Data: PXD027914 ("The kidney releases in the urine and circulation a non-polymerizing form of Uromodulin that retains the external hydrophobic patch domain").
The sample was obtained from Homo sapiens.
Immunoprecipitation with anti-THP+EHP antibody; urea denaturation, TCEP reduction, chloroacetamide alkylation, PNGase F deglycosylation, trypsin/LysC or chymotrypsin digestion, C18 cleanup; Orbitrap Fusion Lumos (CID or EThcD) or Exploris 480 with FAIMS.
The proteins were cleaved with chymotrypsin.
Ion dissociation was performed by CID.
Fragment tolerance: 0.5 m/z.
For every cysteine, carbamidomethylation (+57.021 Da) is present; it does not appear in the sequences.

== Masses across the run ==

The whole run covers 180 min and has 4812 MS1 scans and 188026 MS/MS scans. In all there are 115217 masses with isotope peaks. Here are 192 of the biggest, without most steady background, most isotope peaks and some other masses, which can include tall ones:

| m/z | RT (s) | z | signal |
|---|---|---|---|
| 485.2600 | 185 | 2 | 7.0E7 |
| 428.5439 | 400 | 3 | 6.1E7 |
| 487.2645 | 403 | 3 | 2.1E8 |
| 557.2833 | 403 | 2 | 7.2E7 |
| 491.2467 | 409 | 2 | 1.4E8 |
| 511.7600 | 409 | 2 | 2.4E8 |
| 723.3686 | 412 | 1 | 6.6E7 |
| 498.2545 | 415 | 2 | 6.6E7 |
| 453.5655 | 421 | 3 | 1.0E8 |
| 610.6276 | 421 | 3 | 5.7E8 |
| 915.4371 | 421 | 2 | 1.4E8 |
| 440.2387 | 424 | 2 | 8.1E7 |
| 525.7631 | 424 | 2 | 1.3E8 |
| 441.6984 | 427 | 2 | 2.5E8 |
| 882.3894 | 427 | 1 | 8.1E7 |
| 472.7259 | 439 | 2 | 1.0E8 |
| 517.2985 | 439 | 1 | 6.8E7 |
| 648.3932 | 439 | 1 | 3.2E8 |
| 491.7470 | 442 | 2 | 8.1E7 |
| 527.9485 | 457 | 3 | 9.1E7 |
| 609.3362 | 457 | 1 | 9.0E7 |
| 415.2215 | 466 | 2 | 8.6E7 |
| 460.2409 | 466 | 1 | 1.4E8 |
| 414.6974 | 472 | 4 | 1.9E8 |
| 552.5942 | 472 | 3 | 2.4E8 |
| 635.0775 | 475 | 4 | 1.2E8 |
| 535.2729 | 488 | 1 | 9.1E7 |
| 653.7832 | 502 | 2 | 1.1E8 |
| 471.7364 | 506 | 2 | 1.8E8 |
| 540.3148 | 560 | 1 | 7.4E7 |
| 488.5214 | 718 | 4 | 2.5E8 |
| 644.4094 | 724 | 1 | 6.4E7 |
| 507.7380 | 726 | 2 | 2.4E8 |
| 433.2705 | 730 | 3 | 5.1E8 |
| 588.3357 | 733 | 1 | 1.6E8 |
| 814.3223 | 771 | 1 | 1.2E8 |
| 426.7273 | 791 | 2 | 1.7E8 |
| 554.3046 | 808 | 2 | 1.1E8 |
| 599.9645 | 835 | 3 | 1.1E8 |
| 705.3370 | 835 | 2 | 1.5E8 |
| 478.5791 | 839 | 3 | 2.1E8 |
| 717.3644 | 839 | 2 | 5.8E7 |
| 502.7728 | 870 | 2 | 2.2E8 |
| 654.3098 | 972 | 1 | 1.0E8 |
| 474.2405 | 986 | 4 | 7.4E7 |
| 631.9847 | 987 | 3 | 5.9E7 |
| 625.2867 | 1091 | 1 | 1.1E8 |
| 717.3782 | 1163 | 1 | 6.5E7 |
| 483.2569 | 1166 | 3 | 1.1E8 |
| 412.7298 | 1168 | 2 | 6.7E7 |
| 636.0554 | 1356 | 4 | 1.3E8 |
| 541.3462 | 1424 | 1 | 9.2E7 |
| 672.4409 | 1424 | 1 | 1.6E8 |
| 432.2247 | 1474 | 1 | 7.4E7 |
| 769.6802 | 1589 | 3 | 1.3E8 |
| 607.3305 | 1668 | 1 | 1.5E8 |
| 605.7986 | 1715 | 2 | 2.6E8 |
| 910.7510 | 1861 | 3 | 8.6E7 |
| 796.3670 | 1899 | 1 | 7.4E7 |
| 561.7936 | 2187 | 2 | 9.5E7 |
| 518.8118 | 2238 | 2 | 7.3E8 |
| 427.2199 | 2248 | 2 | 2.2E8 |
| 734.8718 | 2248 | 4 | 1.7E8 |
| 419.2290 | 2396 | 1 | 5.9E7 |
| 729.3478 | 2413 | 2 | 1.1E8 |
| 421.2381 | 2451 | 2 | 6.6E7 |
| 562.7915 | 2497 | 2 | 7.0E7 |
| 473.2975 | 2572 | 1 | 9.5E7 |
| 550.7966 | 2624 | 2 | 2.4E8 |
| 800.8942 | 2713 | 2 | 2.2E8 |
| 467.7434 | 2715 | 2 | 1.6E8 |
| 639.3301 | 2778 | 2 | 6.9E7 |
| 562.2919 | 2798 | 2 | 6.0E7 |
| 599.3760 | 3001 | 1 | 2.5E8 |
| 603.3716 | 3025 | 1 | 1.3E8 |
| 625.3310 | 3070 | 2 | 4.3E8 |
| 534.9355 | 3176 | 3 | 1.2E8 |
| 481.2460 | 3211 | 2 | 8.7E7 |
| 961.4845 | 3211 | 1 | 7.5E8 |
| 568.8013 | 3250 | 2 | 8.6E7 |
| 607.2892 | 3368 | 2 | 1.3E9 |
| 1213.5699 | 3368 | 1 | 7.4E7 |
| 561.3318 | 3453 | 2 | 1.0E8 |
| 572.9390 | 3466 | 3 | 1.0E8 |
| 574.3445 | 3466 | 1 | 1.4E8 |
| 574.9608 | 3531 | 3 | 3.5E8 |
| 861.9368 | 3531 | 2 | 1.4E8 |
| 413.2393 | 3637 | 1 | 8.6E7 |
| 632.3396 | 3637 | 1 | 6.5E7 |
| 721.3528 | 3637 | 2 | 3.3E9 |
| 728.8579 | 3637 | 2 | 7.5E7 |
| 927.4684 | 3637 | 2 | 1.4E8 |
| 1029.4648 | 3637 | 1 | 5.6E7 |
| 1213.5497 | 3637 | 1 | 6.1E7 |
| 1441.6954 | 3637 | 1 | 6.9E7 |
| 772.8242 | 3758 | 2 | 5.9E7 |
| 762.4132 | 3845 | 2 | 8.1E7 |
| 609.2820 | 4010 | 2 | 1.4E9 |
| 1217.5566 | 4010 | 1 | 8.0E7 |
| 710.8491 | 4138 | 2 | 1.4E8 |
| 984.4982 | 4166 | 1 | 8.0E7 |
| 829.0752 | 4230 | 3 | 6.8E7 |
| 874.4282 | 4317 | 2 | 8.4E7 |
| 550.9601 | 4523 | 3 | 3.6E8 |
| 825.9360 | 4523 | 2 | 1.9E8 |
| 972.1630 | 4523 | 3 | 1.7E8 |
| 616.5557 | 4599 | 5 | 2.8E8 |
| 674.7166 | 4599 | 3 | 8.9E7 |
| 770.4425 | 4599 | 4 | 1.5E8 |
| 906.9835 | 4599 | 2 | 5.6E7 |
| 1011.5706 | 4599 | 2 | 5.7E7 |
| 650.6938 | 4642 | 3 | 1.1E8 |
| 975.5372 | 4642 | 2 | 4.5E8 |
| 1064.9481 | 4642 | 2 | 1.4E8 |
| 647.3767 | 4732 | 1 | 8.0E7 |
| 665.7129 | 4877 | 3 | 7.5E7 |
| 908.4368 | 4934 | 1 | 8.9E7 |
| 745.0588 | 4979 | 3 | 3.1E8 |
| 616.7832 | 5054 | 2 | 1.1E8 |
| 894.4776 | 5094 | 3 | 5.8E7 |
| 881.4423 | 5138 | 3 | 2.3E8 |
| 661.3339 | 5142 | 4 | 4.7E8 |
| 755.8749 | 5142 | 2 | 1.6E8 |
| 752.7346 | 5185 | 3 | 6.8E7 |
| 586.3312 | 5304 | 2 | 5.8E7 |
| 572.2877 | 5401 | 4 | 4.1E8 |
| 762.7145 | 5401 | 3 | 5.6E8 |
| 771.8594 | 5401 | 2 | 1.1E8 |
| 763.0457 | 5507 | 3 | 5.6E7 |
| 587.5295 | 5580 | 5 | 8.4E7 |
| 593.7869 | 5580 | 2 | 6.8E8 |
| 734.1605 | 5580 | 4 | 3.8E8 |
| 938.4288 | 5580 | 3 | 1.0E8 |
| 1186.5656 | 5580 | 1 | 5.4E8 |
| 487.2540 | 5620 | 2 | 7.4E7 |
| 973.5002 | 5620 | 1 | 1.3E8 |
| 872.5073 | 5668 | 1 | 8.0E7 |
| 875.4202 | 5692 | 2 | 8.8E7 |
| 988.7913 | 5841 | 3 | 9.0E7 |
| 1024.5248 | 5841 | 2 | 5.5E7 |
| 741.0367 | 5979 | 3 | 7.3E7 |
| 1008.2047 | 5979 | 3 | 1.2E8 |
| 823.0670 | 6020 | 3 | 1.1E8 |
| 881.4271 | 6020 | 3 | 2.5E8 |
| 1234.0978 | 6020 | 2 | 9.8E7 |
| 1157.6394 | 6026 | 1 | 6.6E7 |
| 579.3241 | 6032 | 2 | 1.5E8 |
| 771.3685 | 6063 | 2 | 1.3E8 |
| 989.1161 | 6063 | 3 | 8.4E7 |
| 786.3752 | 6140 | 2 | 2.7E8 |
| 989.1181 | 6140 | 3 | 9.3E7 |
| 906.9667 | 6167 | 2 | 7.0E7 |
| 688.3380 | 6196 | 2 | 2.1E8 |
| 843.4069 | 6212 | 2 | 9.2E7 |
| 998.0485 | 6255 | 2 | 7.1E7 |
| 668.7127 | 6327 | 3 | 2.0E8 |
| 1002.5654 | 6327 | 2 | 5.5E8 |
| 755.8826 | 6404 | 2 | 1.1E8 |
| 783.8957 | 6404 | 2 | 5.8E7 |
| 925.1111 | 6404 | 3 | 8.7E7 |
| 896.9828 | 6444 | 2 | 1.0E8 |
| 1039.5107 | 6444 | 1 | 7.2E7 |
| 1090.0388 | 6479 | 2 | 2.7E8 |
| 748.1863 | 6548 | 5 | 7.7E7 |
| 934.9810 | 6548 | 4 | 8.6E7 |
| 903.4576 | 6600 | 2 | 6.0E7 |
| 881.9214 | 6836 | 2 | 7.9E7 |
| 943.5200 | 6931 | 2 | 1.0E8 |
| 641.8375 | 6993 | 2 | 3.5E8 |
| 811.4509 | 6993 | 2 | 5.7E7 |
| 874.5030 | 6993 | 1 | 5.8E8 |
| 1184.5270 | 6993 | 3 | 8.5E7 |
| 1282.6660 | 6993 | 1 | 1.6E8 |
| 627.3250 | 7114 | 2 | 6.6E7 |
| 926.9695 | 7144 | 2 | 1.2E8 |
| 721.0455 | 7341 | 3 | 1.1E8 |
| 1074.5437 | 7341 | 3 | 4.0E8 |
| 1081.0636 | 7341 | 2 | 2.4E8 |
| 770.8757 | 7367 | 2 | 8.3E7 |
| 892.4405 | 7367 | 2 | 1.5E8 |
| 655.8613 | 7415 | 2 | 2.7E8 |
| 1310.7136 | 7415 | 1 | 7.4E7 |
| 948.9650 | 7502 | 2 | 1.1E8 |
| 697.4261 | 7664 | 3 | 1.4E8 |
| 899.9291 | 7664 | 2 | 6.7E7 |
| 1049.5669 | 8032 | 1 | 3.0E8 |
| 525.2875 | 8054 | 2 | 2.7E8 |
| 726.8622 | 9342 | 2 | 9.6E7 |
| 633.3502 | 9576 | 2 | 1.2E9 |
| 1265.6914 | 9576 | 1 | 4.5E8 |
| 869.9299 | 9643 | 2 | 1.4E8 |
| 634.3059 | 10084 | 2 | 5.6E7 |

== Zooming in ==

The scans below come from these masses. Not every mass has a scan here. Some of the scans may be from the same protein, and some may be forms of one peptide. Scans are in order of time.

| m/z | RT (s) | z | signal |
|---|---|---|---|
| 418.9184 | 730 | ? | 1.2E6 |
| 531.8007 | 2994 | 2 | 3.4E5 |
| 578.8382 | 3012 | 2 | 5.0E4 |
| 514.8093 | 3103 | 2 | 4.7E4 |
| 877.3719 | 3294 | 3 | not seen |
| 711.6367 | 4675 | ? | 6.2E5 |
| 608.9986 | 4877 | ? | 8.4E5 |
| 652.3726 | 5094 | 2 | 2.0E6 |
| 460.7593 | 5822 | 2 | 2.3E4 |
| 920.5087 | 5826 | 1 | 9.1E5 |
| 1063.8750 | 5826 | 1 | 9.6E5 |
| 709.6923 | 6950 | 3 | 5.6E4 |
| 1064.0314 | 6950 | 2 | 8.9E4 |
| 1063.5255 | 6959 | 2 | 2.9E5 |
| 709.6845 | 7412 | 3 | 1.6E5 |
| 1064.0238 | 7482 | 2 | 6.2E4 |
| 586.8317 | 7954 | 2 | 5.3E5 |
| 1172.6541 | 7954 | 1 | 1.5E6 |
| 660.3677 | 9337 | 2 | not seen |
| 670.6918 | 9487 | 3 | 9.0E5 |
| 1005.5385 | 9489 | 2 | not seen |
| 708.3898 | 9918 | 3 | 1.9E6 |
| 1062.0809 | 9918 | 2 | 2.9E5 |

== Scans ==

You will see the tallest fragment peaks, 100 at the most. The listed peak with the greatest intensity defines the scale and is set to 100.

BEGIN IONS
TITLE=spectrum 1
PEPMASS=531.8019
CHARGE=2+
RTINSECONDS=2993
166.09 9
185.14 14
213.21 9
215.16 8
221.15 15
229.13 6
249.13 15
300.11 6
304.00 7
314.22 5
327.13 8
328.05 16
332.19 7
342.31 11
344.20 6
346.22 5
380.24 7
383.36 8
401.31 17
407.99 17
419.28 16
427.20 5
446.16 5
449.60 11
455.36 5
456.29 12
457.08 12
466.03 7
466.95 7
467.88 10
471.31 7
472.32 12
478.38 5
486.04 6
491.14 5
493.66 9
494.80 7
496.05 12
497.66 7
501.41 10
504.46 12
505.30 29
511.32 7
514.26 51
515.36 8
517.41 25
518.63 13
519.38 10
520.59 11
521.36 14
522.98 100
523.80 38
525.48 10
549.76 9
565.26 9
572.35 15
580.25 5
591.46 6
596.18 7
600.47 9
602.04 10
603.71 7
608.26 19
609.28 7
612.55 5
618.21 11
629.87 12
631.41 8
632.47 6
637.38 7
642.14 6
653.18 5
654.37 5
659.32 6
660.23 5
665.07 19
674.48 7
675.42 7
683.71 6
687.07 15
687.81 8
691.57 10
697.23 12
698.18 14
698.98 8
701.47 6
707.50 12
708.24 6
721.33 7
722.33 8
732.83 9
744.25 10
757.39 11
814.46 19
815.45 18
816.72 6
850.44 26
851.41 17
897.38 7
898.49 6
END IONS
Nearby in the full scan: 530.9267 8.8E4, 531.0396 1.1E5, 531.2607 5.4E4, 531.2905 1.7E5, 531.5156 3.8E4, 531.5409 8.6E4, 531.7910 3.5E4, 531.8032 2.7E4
Rank 1: LVEISRAQF 99%
Interpreted peaks:
522.98 → precursor-H2O++
514.26 → a5
850.44 → y7
608.26 → y5
851.41 → y7 M+1
185.14 → a2
521.36 → y4
342.31 → b3
213.21 → b2
166.09 → y1
721.33 → y6
609.28 → y5 M+1
897.38 → b8
314.22 → a3
455.36 → b4

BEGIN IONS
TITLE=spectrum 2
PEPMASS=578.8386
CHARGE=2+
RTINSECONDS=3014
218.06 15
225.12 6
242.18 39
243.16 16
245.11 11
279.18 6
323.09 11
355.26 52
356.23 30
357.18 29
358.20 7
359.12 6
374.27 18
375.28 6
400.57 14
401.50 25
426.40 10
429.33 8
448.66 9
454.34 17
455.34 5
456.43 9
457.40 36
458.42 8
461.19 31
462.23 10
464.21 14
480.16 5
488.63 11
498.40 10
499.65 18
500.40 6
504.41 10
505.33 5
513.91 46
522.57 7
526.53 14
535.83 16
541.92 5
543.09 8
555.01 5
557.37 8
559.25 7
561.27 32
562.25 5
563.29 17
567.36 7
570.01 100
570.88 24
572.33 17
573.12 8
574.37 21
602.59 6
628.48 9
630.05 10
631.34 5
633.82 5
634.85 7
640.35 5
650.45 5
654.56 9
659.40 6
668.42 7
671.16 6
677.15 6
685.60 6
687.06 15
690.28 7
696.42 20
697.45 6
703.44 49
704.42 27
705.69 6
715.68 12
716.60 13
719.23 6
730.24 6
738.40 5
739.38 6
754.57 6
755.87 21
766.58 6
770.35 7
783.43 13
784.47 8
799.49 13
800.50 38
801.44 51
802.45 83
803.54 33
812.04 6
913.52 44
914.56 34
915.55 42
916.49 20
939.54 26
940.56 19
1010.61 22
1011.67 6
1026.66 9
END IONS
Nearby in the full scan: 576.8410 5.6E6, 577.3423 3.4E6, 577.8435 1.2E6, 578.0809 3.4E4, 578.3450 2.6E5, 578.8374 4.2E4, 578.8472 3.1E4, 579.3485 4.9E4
Rank 1: LQLVEISRAQ 99%
Interpreted peaks:
570.01 → precursor-H2O++
802.45 → y7
355.26 → b3
703.44 → y6
915.55 → y8
242.18 → b2
803.54 → y7 M+1
461.19 → y4
704.42 → y6 M+1
939.54 → b8
1010.61 → b9
574.37 → y5
916.49 → y8 M+1
696.42 → b6
940.56 → b8 M+1
374.27 → y3
454.34 → b4
218.06 → y2
783.43 → b7
426.40 → a4
462.23 → y4 M+1
557.37 → y5-NH3
668.42 → a6
1011.67 → b9 M+1
225.12 → b2-NH3
697.45 → b6 M+1
375.28 → y3 M+1
455.34 → b4 M+1

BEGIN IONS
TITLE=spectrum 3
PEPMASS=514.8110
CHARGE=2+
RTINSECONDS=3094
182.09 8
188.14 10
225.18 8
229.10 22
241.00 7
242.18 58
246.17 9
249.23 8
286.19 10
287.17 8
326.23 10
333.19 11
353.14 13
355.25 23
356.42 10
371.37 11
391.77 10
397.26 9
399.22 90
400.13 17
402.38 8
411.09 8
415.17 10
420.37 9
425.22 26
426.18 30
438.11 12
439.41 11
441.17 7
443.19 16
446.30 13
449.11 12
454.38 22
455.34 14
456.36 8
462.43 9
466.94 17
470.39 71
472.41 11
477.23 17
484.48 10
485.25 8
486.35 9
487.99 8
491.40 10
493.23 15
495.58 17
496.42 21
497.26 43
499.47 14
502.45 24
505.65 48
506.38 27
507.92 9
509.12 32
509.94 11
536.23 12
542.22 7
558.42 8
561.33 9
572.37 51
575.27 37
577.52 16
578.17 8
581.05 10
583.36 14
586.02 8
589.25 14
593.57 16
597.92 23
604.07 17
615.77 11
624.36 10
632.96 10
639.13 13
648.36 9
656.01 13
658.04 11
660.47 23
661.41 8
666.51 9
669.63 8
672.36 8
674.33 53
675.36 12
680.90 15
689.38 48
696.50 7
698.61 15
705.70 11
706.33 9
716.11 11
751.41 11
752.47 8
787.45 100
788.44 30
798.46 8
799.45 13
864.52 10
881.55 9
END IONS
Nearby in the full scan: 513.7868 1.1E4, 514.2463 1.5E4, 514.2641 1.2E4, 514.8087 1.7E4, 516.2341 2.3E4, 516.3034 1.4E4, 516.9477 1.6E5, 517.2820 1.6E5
Relative to scan 2, this peptide measures about 128.06 Da lighter. Shared peaks include scan 2's b2, b3, b4 and b6. Moved by the same mass: that scan's y3 to 246.17 (y2 here), y4 to 333.19 (y3 here), y5 to 446.30 (y4 here), y6 to 575.27 (y5 here), y7 to 674.33 (y6 here).
Rank 1: LQLVEISRA 99%
Interpreted peaks:
787.45 → y7
470.39 → b8++
242.18 → b2
674.33 → y6
505.65 → precursor-H2O++
575.27 → y5
788.44 → y7 M+1
355.25 → b3
229.10 → y2-NH3
454.38 → b4
583.36 → b5
446.30 → y4
675.36 → y6 M+1
333.19 → y3
246.17 → y2
225.18 → b2-NH3
696.50 → b6

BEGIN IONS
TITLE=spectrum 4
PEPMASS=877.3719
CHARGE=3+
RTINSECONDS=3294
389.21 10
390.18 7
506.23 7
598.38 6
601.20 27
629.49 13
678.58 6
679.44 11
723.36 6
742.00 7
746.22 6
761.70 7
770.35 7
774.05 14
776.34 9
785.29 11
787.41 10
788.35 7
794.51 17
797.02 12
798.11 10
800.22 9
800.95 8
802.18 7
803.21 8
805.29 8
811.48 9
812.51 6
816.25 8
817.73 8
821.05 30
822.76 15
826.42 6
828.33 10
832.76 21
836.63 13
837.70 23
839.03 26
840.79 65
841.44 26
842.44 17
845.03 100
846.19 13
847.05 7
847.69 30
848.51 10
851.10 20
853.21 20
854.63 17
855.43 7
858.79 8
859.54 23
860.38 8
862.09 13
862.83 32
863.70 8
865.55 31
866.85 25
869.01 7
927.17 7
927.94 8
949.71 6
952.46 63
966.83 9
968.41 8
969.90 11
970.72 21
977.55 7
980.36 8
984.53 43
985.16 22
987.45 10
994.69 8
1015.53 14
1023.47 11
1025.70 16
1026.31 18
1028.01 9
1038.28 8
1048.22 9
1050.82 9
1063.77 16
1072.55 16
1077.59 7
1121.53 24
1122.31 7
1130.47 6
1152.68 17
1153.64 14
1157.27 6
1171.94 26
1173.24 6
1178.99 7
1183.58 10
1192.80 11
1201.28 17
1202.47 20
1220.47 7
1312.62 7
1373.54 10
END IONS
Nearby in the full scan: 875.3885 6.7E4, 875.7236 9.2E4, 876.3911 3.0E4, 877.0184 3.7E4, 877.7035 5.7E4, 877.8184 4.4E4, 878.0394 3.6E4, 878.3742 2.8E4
Rank 1: TKCDSSPDS[Phospho]AEDVRKLCPDCPL 70% or TKCDSS[Phospho]PDSAEDVRKLCPDCPL 10% or none of these 20%
Too few site-determining ions to place the modification firmly.
Interpreted peaks for the leading candidate:
845.03 → precursor-H3PO4+++
984.53 → y8-H2O
601.20 → y5
1152.68 → b20-H3PO4++
1063.77 → y18++ or b18++
1015.53 → b17++
629.49 → y10++ or b11++
1373.54 → b12
389.21 → y3
776.34 → b7

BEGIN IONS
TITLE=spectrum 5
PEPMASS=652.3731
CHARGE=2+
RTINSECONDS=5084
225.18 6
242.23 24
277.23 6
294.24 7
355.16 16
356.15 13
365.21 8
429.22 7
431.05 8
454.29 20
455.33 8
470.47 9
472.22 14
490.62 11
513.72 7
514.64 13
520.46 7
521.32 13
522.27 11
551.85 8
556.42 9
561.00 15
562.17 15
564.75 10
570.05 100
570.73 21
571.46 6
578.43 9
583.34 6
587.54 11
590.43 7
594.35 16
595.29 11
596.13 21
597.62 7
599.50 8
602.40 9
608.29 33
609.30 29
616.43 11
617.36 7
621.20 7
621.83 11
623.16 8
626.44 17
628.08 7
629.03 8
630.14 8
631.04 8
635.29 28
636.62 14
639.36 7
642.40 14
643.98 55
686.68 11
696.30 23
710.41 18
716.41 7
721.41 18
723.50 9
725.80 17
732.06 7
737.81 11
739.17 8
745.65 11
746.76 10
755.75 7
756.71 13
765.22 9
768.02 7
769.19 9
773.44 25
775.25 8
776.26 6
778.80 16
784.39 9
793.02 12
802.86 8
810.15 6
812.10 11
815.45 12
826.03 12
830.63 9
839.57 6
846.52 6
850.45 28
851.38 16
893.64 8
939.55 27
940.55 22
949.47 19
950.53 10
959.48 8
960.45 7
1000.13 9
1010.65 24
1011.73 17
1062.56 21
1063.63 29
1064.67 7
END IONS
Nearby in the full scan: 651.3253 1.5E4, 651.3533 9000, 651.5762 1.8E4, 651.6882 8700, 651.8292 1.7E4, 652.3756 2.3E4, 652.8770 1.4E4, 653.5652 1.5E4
Against scan 2, this peptide measures about 147.07 Da heavier. Shared peaks include scan 2's b2, b3, b4, b8 and b9. Moved by the same mass: scan 2's y2 to 365.21 (y3 here), y3 to 521.32 (y4 here), y4 to 608.29 (y5 here), y5 to 721.41 (y6 here), y6 to 850.45 (y7 here).
Rank 1: LQLVEISRAQF 99%
Interpreted peaks:
570.05 → b10++
608.29 → y5
850.45 → y7
939.55 → b8
242.23 → b2
1010.65 → b9
1062.56 → y9
454.29 → b4
949.47 → y8
721.41 → y6
1011.73 → b9 M+1
851.38 → y7 M+1
355.16 → b3
521.32 → y4
950.53 → y8 M+1
455.33 → b4 M+1
365.21 → y3
294.24 → y2
590.43 → y5-H2O
225.18 → b2-NH3
583.34 → b5

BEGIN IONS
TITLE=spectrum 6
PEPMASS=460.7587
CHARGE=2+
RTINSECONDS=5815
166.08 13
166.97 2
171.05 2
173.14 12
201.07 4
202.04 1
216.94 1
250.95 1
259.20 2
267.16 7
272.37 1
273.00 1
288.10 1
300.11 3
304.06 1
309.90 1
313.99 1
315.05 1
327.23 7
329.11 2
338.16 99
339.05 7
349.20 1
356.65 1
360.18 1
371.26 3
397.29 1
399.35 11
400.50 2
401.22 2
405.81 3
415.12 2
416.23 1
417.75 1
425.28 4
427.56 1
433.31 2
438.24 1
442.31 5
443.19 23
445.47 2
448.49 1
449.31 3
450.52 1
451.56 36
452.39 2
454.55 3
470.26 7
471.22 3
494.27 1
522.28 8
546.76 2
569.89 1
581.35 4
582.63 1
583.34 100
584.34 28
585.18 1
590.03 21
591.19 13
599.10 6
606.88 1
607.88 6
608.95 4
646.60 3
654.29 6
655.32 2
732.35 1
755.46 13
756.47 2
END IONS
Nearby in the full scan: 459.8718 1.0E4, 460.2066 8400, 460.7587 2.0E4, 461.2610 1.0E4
Rank 1: AVEVALATF 99%
Interpreted peaks:
583.34 → b6
338.16 → y3
451.56 → precursor-H2O++
584.34 → b6 M+1
755.46 → b8
166.08 → y1
399.35 → b4
522.28 → y5
267.16 → y2
470.26 → b5
654.29 → b7
442.31 → a5
371.26 → a4
300.11 → b3
400.50 → b4 M+1
756.47 → b8 M+1
655.32 → b7 M+1

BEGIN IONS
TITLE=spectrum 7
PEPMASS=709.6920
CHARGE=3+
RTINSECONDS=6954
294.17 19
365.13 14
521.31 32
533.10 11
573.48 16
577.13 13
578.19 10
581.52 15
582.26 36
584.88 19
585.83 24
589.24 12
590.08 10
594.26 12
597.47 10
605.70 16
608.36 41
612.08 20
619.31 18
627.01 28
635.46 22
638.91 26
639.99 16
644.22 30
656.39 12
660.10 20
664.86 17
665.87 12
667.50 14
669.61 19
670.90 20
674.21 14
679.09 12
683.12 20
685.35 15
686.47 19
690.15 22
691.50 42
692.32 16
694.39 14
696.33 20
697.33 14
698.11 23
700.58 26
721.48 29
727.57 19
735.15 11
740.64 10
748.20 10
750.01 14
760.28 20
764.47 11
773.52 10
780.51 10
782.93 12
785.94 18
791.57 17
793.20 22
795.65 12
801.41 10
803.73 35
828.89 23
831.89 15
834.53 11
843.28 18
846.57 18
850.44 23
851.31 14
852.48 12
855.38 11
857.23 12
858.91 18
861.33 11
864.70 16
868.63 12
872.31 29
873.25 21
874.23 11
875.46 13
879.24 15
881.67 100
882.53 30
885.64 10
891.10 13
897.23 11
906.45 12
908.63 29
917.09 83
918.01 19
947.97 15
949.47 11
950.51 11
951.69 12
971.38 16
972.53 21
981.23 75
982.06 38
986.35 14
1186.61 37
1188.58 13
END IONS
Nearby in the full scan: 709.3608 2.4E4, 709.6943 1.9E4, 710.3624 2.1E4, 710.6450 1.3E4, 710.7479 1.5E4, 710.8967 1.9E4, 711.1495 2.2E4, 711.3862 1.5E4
Rank 1: NAESNGSYLQLVEISRAQF with an M+1 precursor 99%
Interpreted peaks:
881.67 → b16++
917.09 → b17++
981.23 → b18++
608.36 → y5
803.73 → b15++
521.31 → y4
721.48 → y6
638.91 → b12++
850.44 → y7
294.17 → y2
365.13 → y3
851.31 → y7 M+1
906.45 → y16++
949.47 → y8

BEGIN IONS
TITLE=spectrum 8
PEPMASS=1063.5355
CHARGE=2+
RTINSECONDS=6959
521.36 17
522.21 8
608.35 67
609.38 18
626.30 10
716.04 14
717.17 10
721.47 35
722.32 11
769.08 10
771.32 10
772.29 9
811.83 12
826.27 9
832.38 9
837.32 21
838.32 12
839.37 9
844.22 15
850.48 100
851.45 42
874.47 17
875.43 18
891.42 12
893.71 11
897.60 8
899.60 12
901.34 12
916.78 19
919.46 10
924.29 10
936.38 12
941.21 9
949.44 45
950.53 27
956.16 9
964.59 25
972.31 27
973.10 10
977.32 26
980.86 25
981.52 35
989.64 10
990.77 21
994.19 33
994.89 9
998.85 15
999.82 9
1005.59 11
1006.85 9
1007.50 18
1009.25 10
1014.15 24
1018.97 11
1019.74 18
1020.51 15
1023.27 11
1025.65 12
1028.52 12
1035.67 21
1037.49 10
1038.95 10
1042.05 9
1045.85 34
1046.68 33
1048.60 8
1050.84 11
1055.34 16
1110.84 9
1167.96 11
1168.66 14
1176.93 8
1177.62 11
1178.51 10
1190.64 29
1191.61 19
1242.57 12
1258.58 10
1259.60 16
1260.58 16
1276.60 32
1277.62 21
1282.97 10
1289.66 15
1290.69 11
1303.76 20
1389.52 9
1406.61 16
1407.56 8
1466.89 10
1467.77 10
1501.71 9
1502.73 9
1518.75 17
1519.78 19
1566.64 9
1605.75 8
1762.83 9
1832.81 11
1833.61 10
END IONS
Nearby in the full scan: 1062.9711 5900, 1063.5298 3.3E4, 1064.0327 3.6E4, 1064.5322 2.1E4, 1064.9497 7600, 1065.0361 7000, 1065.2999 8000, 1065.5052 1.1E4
Against scan 5, this peptide measures about 822.32 Da heavier. The peaks in common include scan 5's y4, y5, y6, y7 and y8. Moved by the same mass: that scan's b3 to 1177.62 (b11 here), b4 to 1276.60 (b12 here).
Rank 1: NAESNGSYLQLVEISRAQF 99%
Interpreted peaks:
850.48 → y7
608.35 → y5
949.44 → y8
851.45 → y7 M+1
721.47 → y6
1276.60 → b12
1190.64 → y10
950.53 → y8 M+1
1277.62 → b12 M+1
1303.76 → y11
1191.61 → y10 M+1
1519.78 → b14 M+1
609.38 → y5 M+1
521.36 → y4
1518.75 → b14
1259.60 → b12-NH3
1260.58 → b12-NH3 M+1
936.38 → b9
1177.62 → b11
722.32 → y6 M+1
1178.51 → b11 M+1
1466.89 → y12
1467.77 → y12 M+1
1258.58 → b12-H2O
1502.73 → b14-NH3 M+1
1501.71 → b14-NH3
1605.75 → b15

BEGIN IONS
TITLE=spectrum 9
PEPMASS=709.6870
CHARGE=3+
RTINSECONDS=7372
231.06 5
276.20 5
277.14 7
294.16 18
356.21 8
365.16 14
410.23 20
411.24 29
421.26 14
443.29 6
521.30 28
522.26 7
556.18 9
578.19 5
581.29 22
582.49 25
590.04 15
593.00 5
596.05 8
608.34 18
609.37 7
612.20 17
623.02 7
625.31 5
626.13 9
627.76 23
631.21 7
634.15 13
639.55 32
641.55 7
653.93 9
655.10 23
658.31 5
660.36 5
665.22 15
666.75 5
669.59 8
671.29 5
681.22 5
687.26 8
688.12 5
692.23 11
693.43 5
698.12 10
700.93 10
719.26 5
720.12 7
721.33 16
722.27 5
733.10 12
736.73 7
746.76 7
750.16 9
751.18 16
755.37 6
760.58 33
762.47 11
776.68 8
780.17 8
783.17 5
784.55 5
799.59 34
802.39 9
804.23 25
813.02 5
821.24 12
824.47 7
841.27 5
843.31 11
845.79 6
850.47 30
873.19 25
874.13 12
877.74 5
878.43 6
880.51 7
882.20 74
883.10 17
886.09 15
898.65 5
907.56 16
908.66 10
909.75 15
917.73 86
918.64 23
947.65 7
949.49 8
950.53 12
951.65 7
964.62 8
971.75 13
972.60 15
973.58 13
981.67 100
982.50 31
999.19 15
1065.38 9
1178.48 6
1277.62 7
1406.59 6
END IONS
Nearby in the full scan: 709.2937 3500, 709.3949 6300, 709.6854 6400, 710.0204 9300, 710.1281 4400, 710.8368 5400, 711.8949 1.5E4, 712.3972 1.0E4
Against scan 8, this peptide measures about 0.98 Da heavier. Recurring here: that scan's y4, y5, y6, y7 and y8.
Rank 1: NAESN[Deamidated]GSYLQLVEISRAQF 60% or NAESNGSYLQ[Deamidated]LVEISRAQF 15% or N[Deamidated]AESNGSYLQLVEISRAQF 10% or none of these 15%
Too few site-determining ions to place the modification firmly.
Interpreted peaks for the leading candidate:
981.67 → b18++
917.73 → b17++
882.20 → b16++
760.58 → b14++
639.55 → b12++
850.47 → y7
521.30 → y4
804.23 → b15++
294.16 → y2
608.34 → y5
721.33 → y6
972.60 → b18-H2O++
590.04 → b11++
365.16 → y3
971.75 → y17++
556.18 → b6-H2O
1065.38 → b10
949.49 → y8
596.05 → y10++
522.26 → y4 M+1
609.37 → y5 M+1
1277.62 → b12
277.14 → y2-NH3
1406.59 → b13
1178.48 → b11
276.20 → y2-H2O
722.27 → y6 M+1

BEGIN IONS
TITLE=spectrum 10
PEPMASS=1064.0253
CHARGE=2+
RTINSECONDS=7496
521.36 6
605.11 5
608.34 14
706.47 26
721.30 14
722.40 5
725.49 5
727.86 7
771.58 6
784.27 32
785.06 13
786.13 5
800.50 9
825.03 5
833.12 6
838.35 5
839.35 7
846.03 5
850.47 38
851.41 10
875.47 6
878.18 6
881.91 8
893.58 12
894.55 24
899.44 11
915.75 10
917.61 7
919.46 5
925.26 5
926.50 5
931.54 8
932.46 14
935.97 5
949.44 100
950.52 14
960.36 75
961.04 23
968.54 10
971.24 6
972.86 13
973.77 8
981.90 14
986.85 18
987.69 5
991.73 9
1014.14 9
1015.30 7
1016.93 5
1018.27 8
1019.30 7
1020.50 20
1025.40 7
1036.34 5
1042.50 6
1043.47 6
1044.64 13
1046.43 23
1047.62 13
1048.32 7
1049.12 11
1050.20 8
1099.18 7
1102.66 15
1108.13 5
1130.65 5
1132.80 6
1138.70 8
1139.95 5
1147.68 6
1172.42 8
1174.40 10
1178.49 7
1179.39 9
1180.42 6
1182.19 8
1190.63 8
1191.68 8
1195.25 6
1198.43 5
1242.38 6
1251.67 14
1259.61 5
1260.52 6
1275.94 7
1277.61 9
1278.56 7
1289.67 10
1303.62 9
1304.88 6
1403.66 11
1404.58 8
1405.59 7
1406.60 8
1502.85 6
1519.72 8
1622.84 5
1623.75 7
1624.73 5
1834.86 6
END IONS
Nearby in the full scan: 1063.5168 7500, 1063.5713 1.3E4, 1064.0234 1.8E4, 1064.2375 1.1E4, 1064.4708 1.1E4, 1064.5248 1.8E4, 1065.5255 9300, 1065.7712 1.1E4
Against scan 8, this peptide measures about 0.98 Da heavier. The peaks in common include that scan's y4, y5, y6, y7, y8, y10 and y11.
Rank 1: NAESN[Deamidated]GSYLQLVEISRAQF 65% or N[Deamidated]AESNGSYLQLVEISRAQF 20% or NAESNGSYLQ[Deamidated]LVEISRAQF 15%
Too few site-determining ions to place the modification firmly.
Interpreted peaks for the leading candidate:
949.44 → y8
850.47 → y7
932.46 → y8-NH3
608.34 → y5
950.52 → y8 M+1
721.30 → y6
1044.64 → y9-H2O
851.41 → y7 M+1
1303.62 → y11
1277.61 → b12
881.91 → b16++
1406.60 → b13
1519.72 → b14
931.54 → y8-H2O
1190.63 → y10
1278.56 → b12 M+1
1048.32 → b10-NH3
1178.49 → b11
1260.52 → b12-NH3
521.36 → y4
1259.61 → b12-H2O
722.40 → y6 M+1
919.46 → b9-H2O

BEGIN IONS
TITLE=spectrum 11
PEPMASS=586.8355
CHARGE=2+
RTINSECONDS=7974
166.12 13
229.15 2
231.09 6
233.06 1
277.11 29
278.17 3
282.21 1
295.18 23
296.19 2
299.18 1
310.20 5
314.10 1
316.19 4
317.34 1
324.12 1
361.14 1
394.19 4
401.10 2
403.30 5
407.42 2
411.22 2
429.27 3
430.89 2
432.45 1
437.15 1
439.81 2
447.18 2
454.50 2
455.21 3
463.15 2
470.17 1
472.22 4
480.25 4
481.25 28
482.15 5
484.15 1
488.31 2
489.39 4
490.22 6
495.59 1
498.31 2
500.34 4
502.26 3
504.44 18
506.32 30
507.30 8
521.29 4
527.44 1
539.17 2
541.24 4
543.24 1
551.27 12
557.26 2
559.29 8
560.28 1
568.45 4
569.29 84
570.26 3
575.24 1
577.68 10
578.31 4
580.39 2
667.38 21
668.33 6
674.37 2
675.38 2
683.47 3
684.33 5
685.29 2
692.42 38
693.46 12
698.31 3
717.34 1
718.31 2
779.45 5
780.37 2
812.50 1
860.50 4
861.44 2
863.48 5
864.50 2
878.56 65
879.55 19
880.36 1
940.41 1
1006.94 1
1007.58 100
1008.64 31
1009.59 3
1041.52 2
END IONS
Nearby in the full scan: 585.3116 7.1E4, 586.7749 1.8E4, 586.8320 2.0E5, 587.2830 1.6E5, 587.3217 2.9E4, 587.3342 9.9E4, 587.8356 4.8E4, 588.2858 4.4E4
Rank 1: VPLPVSVSVEF 90%
Interpreted peaks:
1007.58 → b10
878.56 → b9
692.42 → b7
1008.64 → b10 M+1
506.32 → b5
277.11 → y2-H2O
481.25 → y4
295.18 → y2
667.38 → y6
879.55 → b9 M+1
166.12 → y1
693.46 → b7 M+1
577.68 → precursor-H2O++
507.30 → b5 M+1
668.33 → y6 M+1
863.48 → y8
779.45 → b8
310.20 → b3
482.15 → y4 M+1
394.19 → y3
860.50 → b9-H2O
407.42 → b4
861.44 → b9-H2O M+1
674.37 → b7-H2O
864.50 → y8 M+1
780.37 → b8 M+1

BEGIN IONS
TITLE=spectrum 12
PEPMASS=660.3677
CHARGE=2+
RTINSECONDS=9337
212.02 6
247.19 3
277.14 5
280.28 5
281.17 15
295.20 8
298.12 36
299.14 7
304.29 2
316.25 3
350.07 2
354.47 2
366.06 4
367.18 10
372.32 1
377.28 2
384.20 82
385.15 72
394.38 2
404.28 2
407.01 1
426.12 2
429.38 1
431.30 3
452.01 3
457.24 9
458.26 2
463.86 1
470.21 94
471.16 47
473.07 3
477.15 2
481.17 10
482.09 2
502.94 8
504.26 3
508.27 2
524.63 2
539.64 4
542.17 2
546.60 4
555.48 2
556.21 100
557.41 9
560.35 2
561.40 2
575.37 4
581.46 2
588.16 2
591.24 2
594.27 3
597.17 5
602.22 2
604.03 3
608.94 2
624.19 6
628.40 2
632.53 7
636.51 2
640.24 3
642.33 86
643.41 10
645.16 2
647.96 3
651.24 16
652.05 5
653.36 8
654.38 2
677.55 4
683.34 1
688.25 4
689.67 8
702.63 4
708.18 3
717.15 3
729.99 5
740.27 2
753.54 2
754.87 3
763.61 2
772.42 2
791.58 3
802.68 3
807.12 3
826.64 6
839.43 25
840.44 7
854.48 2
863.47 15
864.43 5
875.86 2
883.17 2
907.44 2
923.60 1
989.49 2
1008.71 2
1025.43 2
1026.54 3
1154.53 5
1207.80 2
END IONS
Compared with scan 11, the neutral mass is about 147.06 Da heavier. Shared peaks include that scan's y2, y4 and y8. Shifted by that mass: that scan's b3 to 457.24 (b4 here), b5 to 653.36 (b6 here), b7 to 839.43 (b8 here).
Rank 1: FVPLPVSVSVEF 85% or none of these 15%
Interpreted peaks:
839.43 → b8
651.24 → precursor-H2O++
863.47 → y8
481.17 → y4
457.24 → b4
653.36 → b6
295.20 → y2
840.44 → b8 M+1
864.43 → y8 M+1
277.14 → y2-H2O
247.19 → b2
316.25 → a3
654.38 → b6 M+1
482.09 → y4 M+1
458.26 → b4 M+1

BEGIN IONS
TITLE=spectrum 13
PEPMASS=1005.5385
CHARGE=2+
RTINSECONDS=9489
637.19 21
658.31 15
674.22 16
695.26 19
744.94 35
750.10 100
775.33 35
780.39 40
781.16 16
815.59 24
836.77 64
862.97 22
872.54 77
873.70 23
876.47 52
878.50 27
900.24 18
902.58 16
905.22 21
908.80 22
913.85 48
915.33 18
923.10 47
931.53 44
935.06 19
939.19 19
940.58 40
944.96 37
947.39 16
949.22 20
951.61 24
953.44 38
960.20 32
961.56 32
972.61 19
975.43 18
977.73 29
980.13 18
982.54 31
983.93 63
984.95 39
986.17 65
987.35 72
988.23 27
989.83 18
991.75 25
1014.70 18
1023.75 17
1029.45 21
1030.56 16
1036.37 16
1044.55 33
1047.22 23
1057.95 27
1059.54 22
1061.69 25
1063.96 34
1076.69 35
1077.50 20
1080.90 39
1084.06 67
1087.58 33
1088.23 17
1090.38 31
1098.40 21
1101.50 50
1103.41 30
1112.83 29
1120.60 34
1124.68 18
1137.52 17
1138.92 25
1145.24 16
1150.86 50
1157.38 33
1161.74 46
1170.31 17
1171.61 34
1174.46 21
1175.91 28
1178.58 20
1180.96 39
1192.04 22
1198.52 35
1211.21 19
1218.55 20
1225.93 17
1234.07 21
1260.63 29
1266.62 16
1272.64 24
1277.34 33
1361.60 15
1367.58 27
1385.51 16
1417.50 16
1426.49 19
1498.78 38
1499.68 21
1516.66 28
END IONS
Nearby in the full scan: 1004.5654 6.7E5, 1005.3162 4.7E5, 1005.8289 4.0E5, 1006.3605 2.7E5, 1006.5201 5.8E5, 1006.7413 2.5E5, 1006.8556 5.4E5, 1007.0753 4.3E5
Rank 1: APLN[Deamidated]DSRVVHAVEVALATF 80% or none of these 20%
Interpreted peaks:
750.10 → y14++ or y7
1161.74 → b11
953.44 → b9
1498.78 → y14
1090.38 → b10
1260.63 → b12
1499.68 → y14 M+1

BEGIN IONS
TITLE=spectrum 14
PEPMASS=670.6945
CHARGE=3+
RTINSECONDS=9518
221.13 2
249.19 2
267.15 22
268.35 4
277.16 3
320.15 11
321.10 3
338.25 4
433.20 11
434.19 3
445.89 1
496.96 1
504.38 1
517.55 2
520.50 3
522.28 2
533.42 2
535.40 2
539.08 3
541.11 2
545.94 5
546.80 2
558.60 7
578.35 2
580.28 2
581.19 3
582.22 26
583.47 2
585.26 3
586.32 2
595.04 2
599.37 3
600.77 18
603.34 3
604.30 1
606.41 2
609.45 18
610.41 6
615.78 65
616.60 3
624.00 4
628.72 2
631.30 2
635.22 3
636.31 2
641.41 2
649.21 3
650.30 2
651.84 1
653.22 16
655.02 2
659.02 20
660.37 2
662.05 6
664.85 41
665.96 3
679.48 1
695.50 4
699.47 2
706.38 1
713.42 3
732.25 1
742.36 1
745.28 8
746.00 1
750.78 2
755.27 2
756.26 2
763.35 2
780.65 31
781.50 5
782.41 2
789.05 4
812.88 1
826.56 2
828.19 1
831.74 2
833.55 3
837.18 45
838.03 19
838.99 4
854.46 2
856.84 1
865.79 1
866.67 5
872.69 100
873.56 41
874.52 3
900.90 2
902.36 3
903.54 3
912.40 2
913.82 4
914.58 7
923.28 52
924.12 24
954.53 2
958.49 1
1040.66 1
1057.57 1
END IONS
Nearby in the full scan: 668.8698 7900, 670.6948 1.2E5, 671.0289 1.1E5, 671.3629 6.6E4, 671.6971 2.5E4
Relative to scan 6, the neutral mass is about 1089.56 Da heavier. Recurring here: scan 6's y2, y3 and y5.
Rank 1: APLN[Deamidated]DSRVVHAVEVALATF 85% or none of these 15%
Interpreted peaks:
872.69 → b17++
615.78 → b18+++
923.28 → b18++
837.18 → b16++
664.85 → precursor-H2O+++
780.65 → b15++
582.22 → b6-NH3 or b17+++
267.15 → y2
320.15 → y3-H2O
433.20 → y4-H2O
745.28 → b14++
545.94 → b10++
695.50 → b13++
338.25 → y3
599.37 → b6
603.34 → y6-H2O
434.19 → y4-H2O M+1
522.28 → y5

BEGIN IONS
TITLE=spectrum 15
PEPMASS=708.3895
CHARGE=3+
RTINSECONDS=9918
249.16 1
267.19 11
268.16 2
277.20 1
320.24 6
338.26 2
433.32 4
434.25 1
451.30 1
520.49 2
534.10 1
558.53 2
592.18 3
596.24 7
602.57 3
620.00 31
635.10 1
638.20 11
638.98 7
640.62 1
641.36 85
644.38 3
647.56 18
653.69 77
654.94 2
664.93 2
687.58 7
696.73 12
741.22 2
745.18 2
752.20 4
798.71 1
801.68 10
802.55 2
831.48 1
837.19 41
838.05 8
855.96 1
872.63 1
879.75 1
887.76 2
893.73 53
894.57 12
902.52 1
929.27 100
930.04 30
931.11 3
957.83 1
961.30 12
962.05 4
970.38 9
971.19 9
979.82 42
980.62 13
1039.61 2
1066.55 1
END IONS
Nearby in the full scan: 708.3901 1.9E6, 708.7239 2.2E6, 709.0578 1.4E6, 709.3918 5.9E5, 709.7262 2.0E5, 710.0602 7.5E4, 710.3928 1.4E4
Relative to scan 14, this peptide measures about 113.09 Da heavier. Recurring here: scan 14's y2 and y3. Shifted by that mass, divided by the ion's charge: scan 14's b10++ to 602.57 (b11++ here), b13++ to 752.20 (b14++ here), b14++ to 801.68 (b15++ here), b15++ to 837.19 (b16++ here), b16++ to 893.73 (b17++ here).
Rank 1: LAPLN[Deamidated]DSRVVHAVEVALATF 75% or none of these 25%
Interpreted peaks:
929.27 → b18++
653.69 → b19+++
893.73 → b17++
979.82 → b19++
837.19 → b16++
620.00 → b18+++
961.30 → y18-H2O++
638.20 → b12++
267.19 → y2
801.68 → b15++
970.38 → y18++ or b19-H2O++
687.58 → b13++
596.24 → b17+++
320.24 → y3-H2O
752.20 → b14++
433.32 → y4-H2O
602.57 → b11++
338.26 → y3
520.49 → y10-H2O++
434.25 → y4-H2O M+1

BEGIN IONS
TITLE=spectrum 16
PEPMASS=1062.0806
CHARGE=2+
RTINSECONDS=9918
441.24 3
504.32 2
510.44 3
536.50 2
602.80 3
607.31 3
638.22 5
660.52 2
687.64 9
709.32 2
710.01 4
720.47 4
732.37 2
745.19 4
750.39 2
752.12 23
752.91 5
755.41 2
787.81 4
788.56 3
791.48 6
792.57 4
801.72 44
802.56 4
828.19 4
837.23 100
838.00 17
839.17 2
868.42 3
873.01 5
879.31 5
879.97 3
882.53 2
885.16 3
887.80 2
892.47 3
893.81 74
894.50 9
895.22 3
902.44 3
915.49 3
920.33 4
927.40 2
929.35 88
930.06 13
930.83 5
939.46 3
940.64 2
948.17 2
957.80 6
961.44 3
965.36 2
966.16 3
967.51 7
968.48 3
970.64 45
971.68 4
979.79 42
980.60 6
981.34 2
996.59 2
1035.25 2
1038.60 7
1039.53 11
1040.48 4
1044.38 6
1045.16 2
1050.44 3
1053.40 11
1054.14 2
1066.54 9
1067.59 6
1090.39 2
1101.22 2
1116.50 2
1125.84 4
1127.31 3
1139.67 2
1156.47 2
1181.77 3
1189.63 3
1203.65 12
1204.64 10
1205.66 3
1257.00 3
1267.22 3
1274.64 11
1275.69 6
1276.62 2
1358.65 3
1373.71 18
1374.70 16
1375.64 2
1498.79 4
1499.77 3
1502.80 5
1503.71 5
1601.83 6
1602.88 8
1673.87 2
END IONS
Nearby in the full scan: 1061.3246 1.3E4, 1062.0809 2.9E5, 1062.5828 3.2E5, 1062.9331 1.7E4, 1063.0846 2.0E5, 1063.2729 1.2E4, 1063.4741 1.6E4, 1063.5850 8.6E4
Relative to scan 14, this peptide measures about 113.08 Da heavier. Shifted by that mass, divided by the ion's charge: that scan's b13++ to 752.12 (b14++ here), b14++ to 801.72 (b15++ here), b15++ to 837.23 (b16++ here), b16++ to 893.81 (b17++ here), b17++ to 929.35 (b18++ here).
Rank 1: LAPLN[Deamidated]DSRVVHAVEVALATF 85% or none of these 15%
Interpreted peaks:
837.23 → b16++
929.35 → b18++
893.81 → b17++
801.72 → b15++
979.79 → b19++
752.12 → b14++
1373.71 → b13
1374.70 → b13 M+1
1203.65 → b11
1274.64 → b12
1039.53 → y10-H2O
1204.64 → b11 M+1
1066.54 → b10
687.64 → b13++
1602.88 → b15 M+1
967.51 → b9
1038.60 → a10
1601.83 → b15
1275.69 → b12 M+1
1067.59 → b10 M+1
1502.80 → b14
1503.71 → b14 M+1
1040.48 → y10-H2O M+1
1498.79 → y14
1499.77 → y14 M+1
607.31 → b6-H2O
968.48 → b9 M+1
902.44 → y9-H2O
939.46 → a9
868.42 → b8
732.37 → y7-H2O
750.39 → y7
504.32 → y5-H2O

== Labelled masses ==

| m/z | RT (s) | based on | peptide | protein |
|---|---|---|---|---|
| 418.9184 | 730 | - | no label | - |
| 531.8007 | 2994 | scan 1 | LVEISRAQF | AHSG of Bos taurus, a contaminant |
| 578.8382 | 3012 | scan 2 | LQLVEISRAQ | AHSG of Bos taurus, a contaminant |
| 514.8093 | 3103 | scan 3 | LQLVEISRA | AHSG of Bos taurus, a contaminant |
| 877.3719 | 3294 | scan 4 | TKCDSSPDS[Phospho]AEDVRKLCPDCPL (uncertain) | AHSG of Bos taurus, a contaminant, if the peptide is right |
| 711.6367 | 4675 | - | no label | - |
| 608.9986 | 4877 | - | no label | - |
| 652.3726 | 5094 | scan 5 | LQLVEISRAQF | AHSG of Bos taurus, a contaminant |
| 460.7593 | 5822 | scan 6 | AVEVALATF | AHSG of Bos taurus, a contaminant |
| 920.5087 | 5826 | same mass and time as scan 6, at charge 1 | AVEVALATF | AHSG of Bos taurus, a contaminant |
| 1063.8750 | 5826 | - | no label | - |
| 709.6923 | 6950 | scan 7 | NAESNGSYLQLVEISRAQF with an M+1 precursor | AHSG of Bos taurus, a contaminant |
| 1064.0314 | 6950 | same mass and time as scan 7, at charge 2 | NAESNGSYLQLVEISRAQF with an M+1 precursor | AHSG of Bos taurus, a contaminant |
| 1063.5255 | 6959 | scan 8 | NAESNGSYLQLVEISRAQF | AHSG of Bos taurus, a contaminant |
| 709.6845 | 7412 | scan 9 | NAESN[Deamidated]GSYLQLVEISRAQF (site uncertain) | AHSG of Bos taurus, a contaminant |
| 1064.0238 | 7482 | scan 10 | NAESN[Deamidated]GSYLQLVEISRAQF (site uncertain) | AHSG of Bos taurus, a contaminant |
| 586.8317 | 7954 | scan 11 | VPLPVSVSVEF | AHSG of Bos taurus, a contaminant |
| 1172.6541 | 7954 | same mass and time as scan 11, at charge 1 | VPLPVSVSVEF | AHSG of Bos taurus, a contaminant |
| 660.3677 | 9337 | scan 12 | FVPLPVSVSVEF | AHSG of Bos taurus, a contaminant |
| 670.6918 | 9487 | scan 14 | APLN[Deamidated]DSRVVHAVEVALATF | AHSG of Bos taurus, a contaminant |
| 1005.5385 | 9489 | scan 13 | APLN[Deamidated]DSRVVHAVEVALATF (uncertain) | AHSG of Bos taurus, a contaminant, if the peptide is right |
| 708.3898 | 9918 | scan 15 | LAPLN[Deamidated]DSRVVHAVEVALATF (uncertain) | AHSG of Bos taurus, a contaminant, if the peptide is right |
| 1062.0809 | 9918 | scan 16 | LAPLN[Deamidated]DSRVVHAVEVALATF | AHSG of Bos taurus, a contaminant |

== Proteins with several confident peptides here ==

- Scans 1, 2, 3, 5, 6, 7, 8, 9, 10, 11, 12, 14 and 16: 10 peptides of Alpha-2-HS-glycoprotein (AHSG, P12763, Bos taurus), a common contaminant. These scans cover residues 152-201 of its 359 residues. Scans 4, 13 and 15 may belong here too.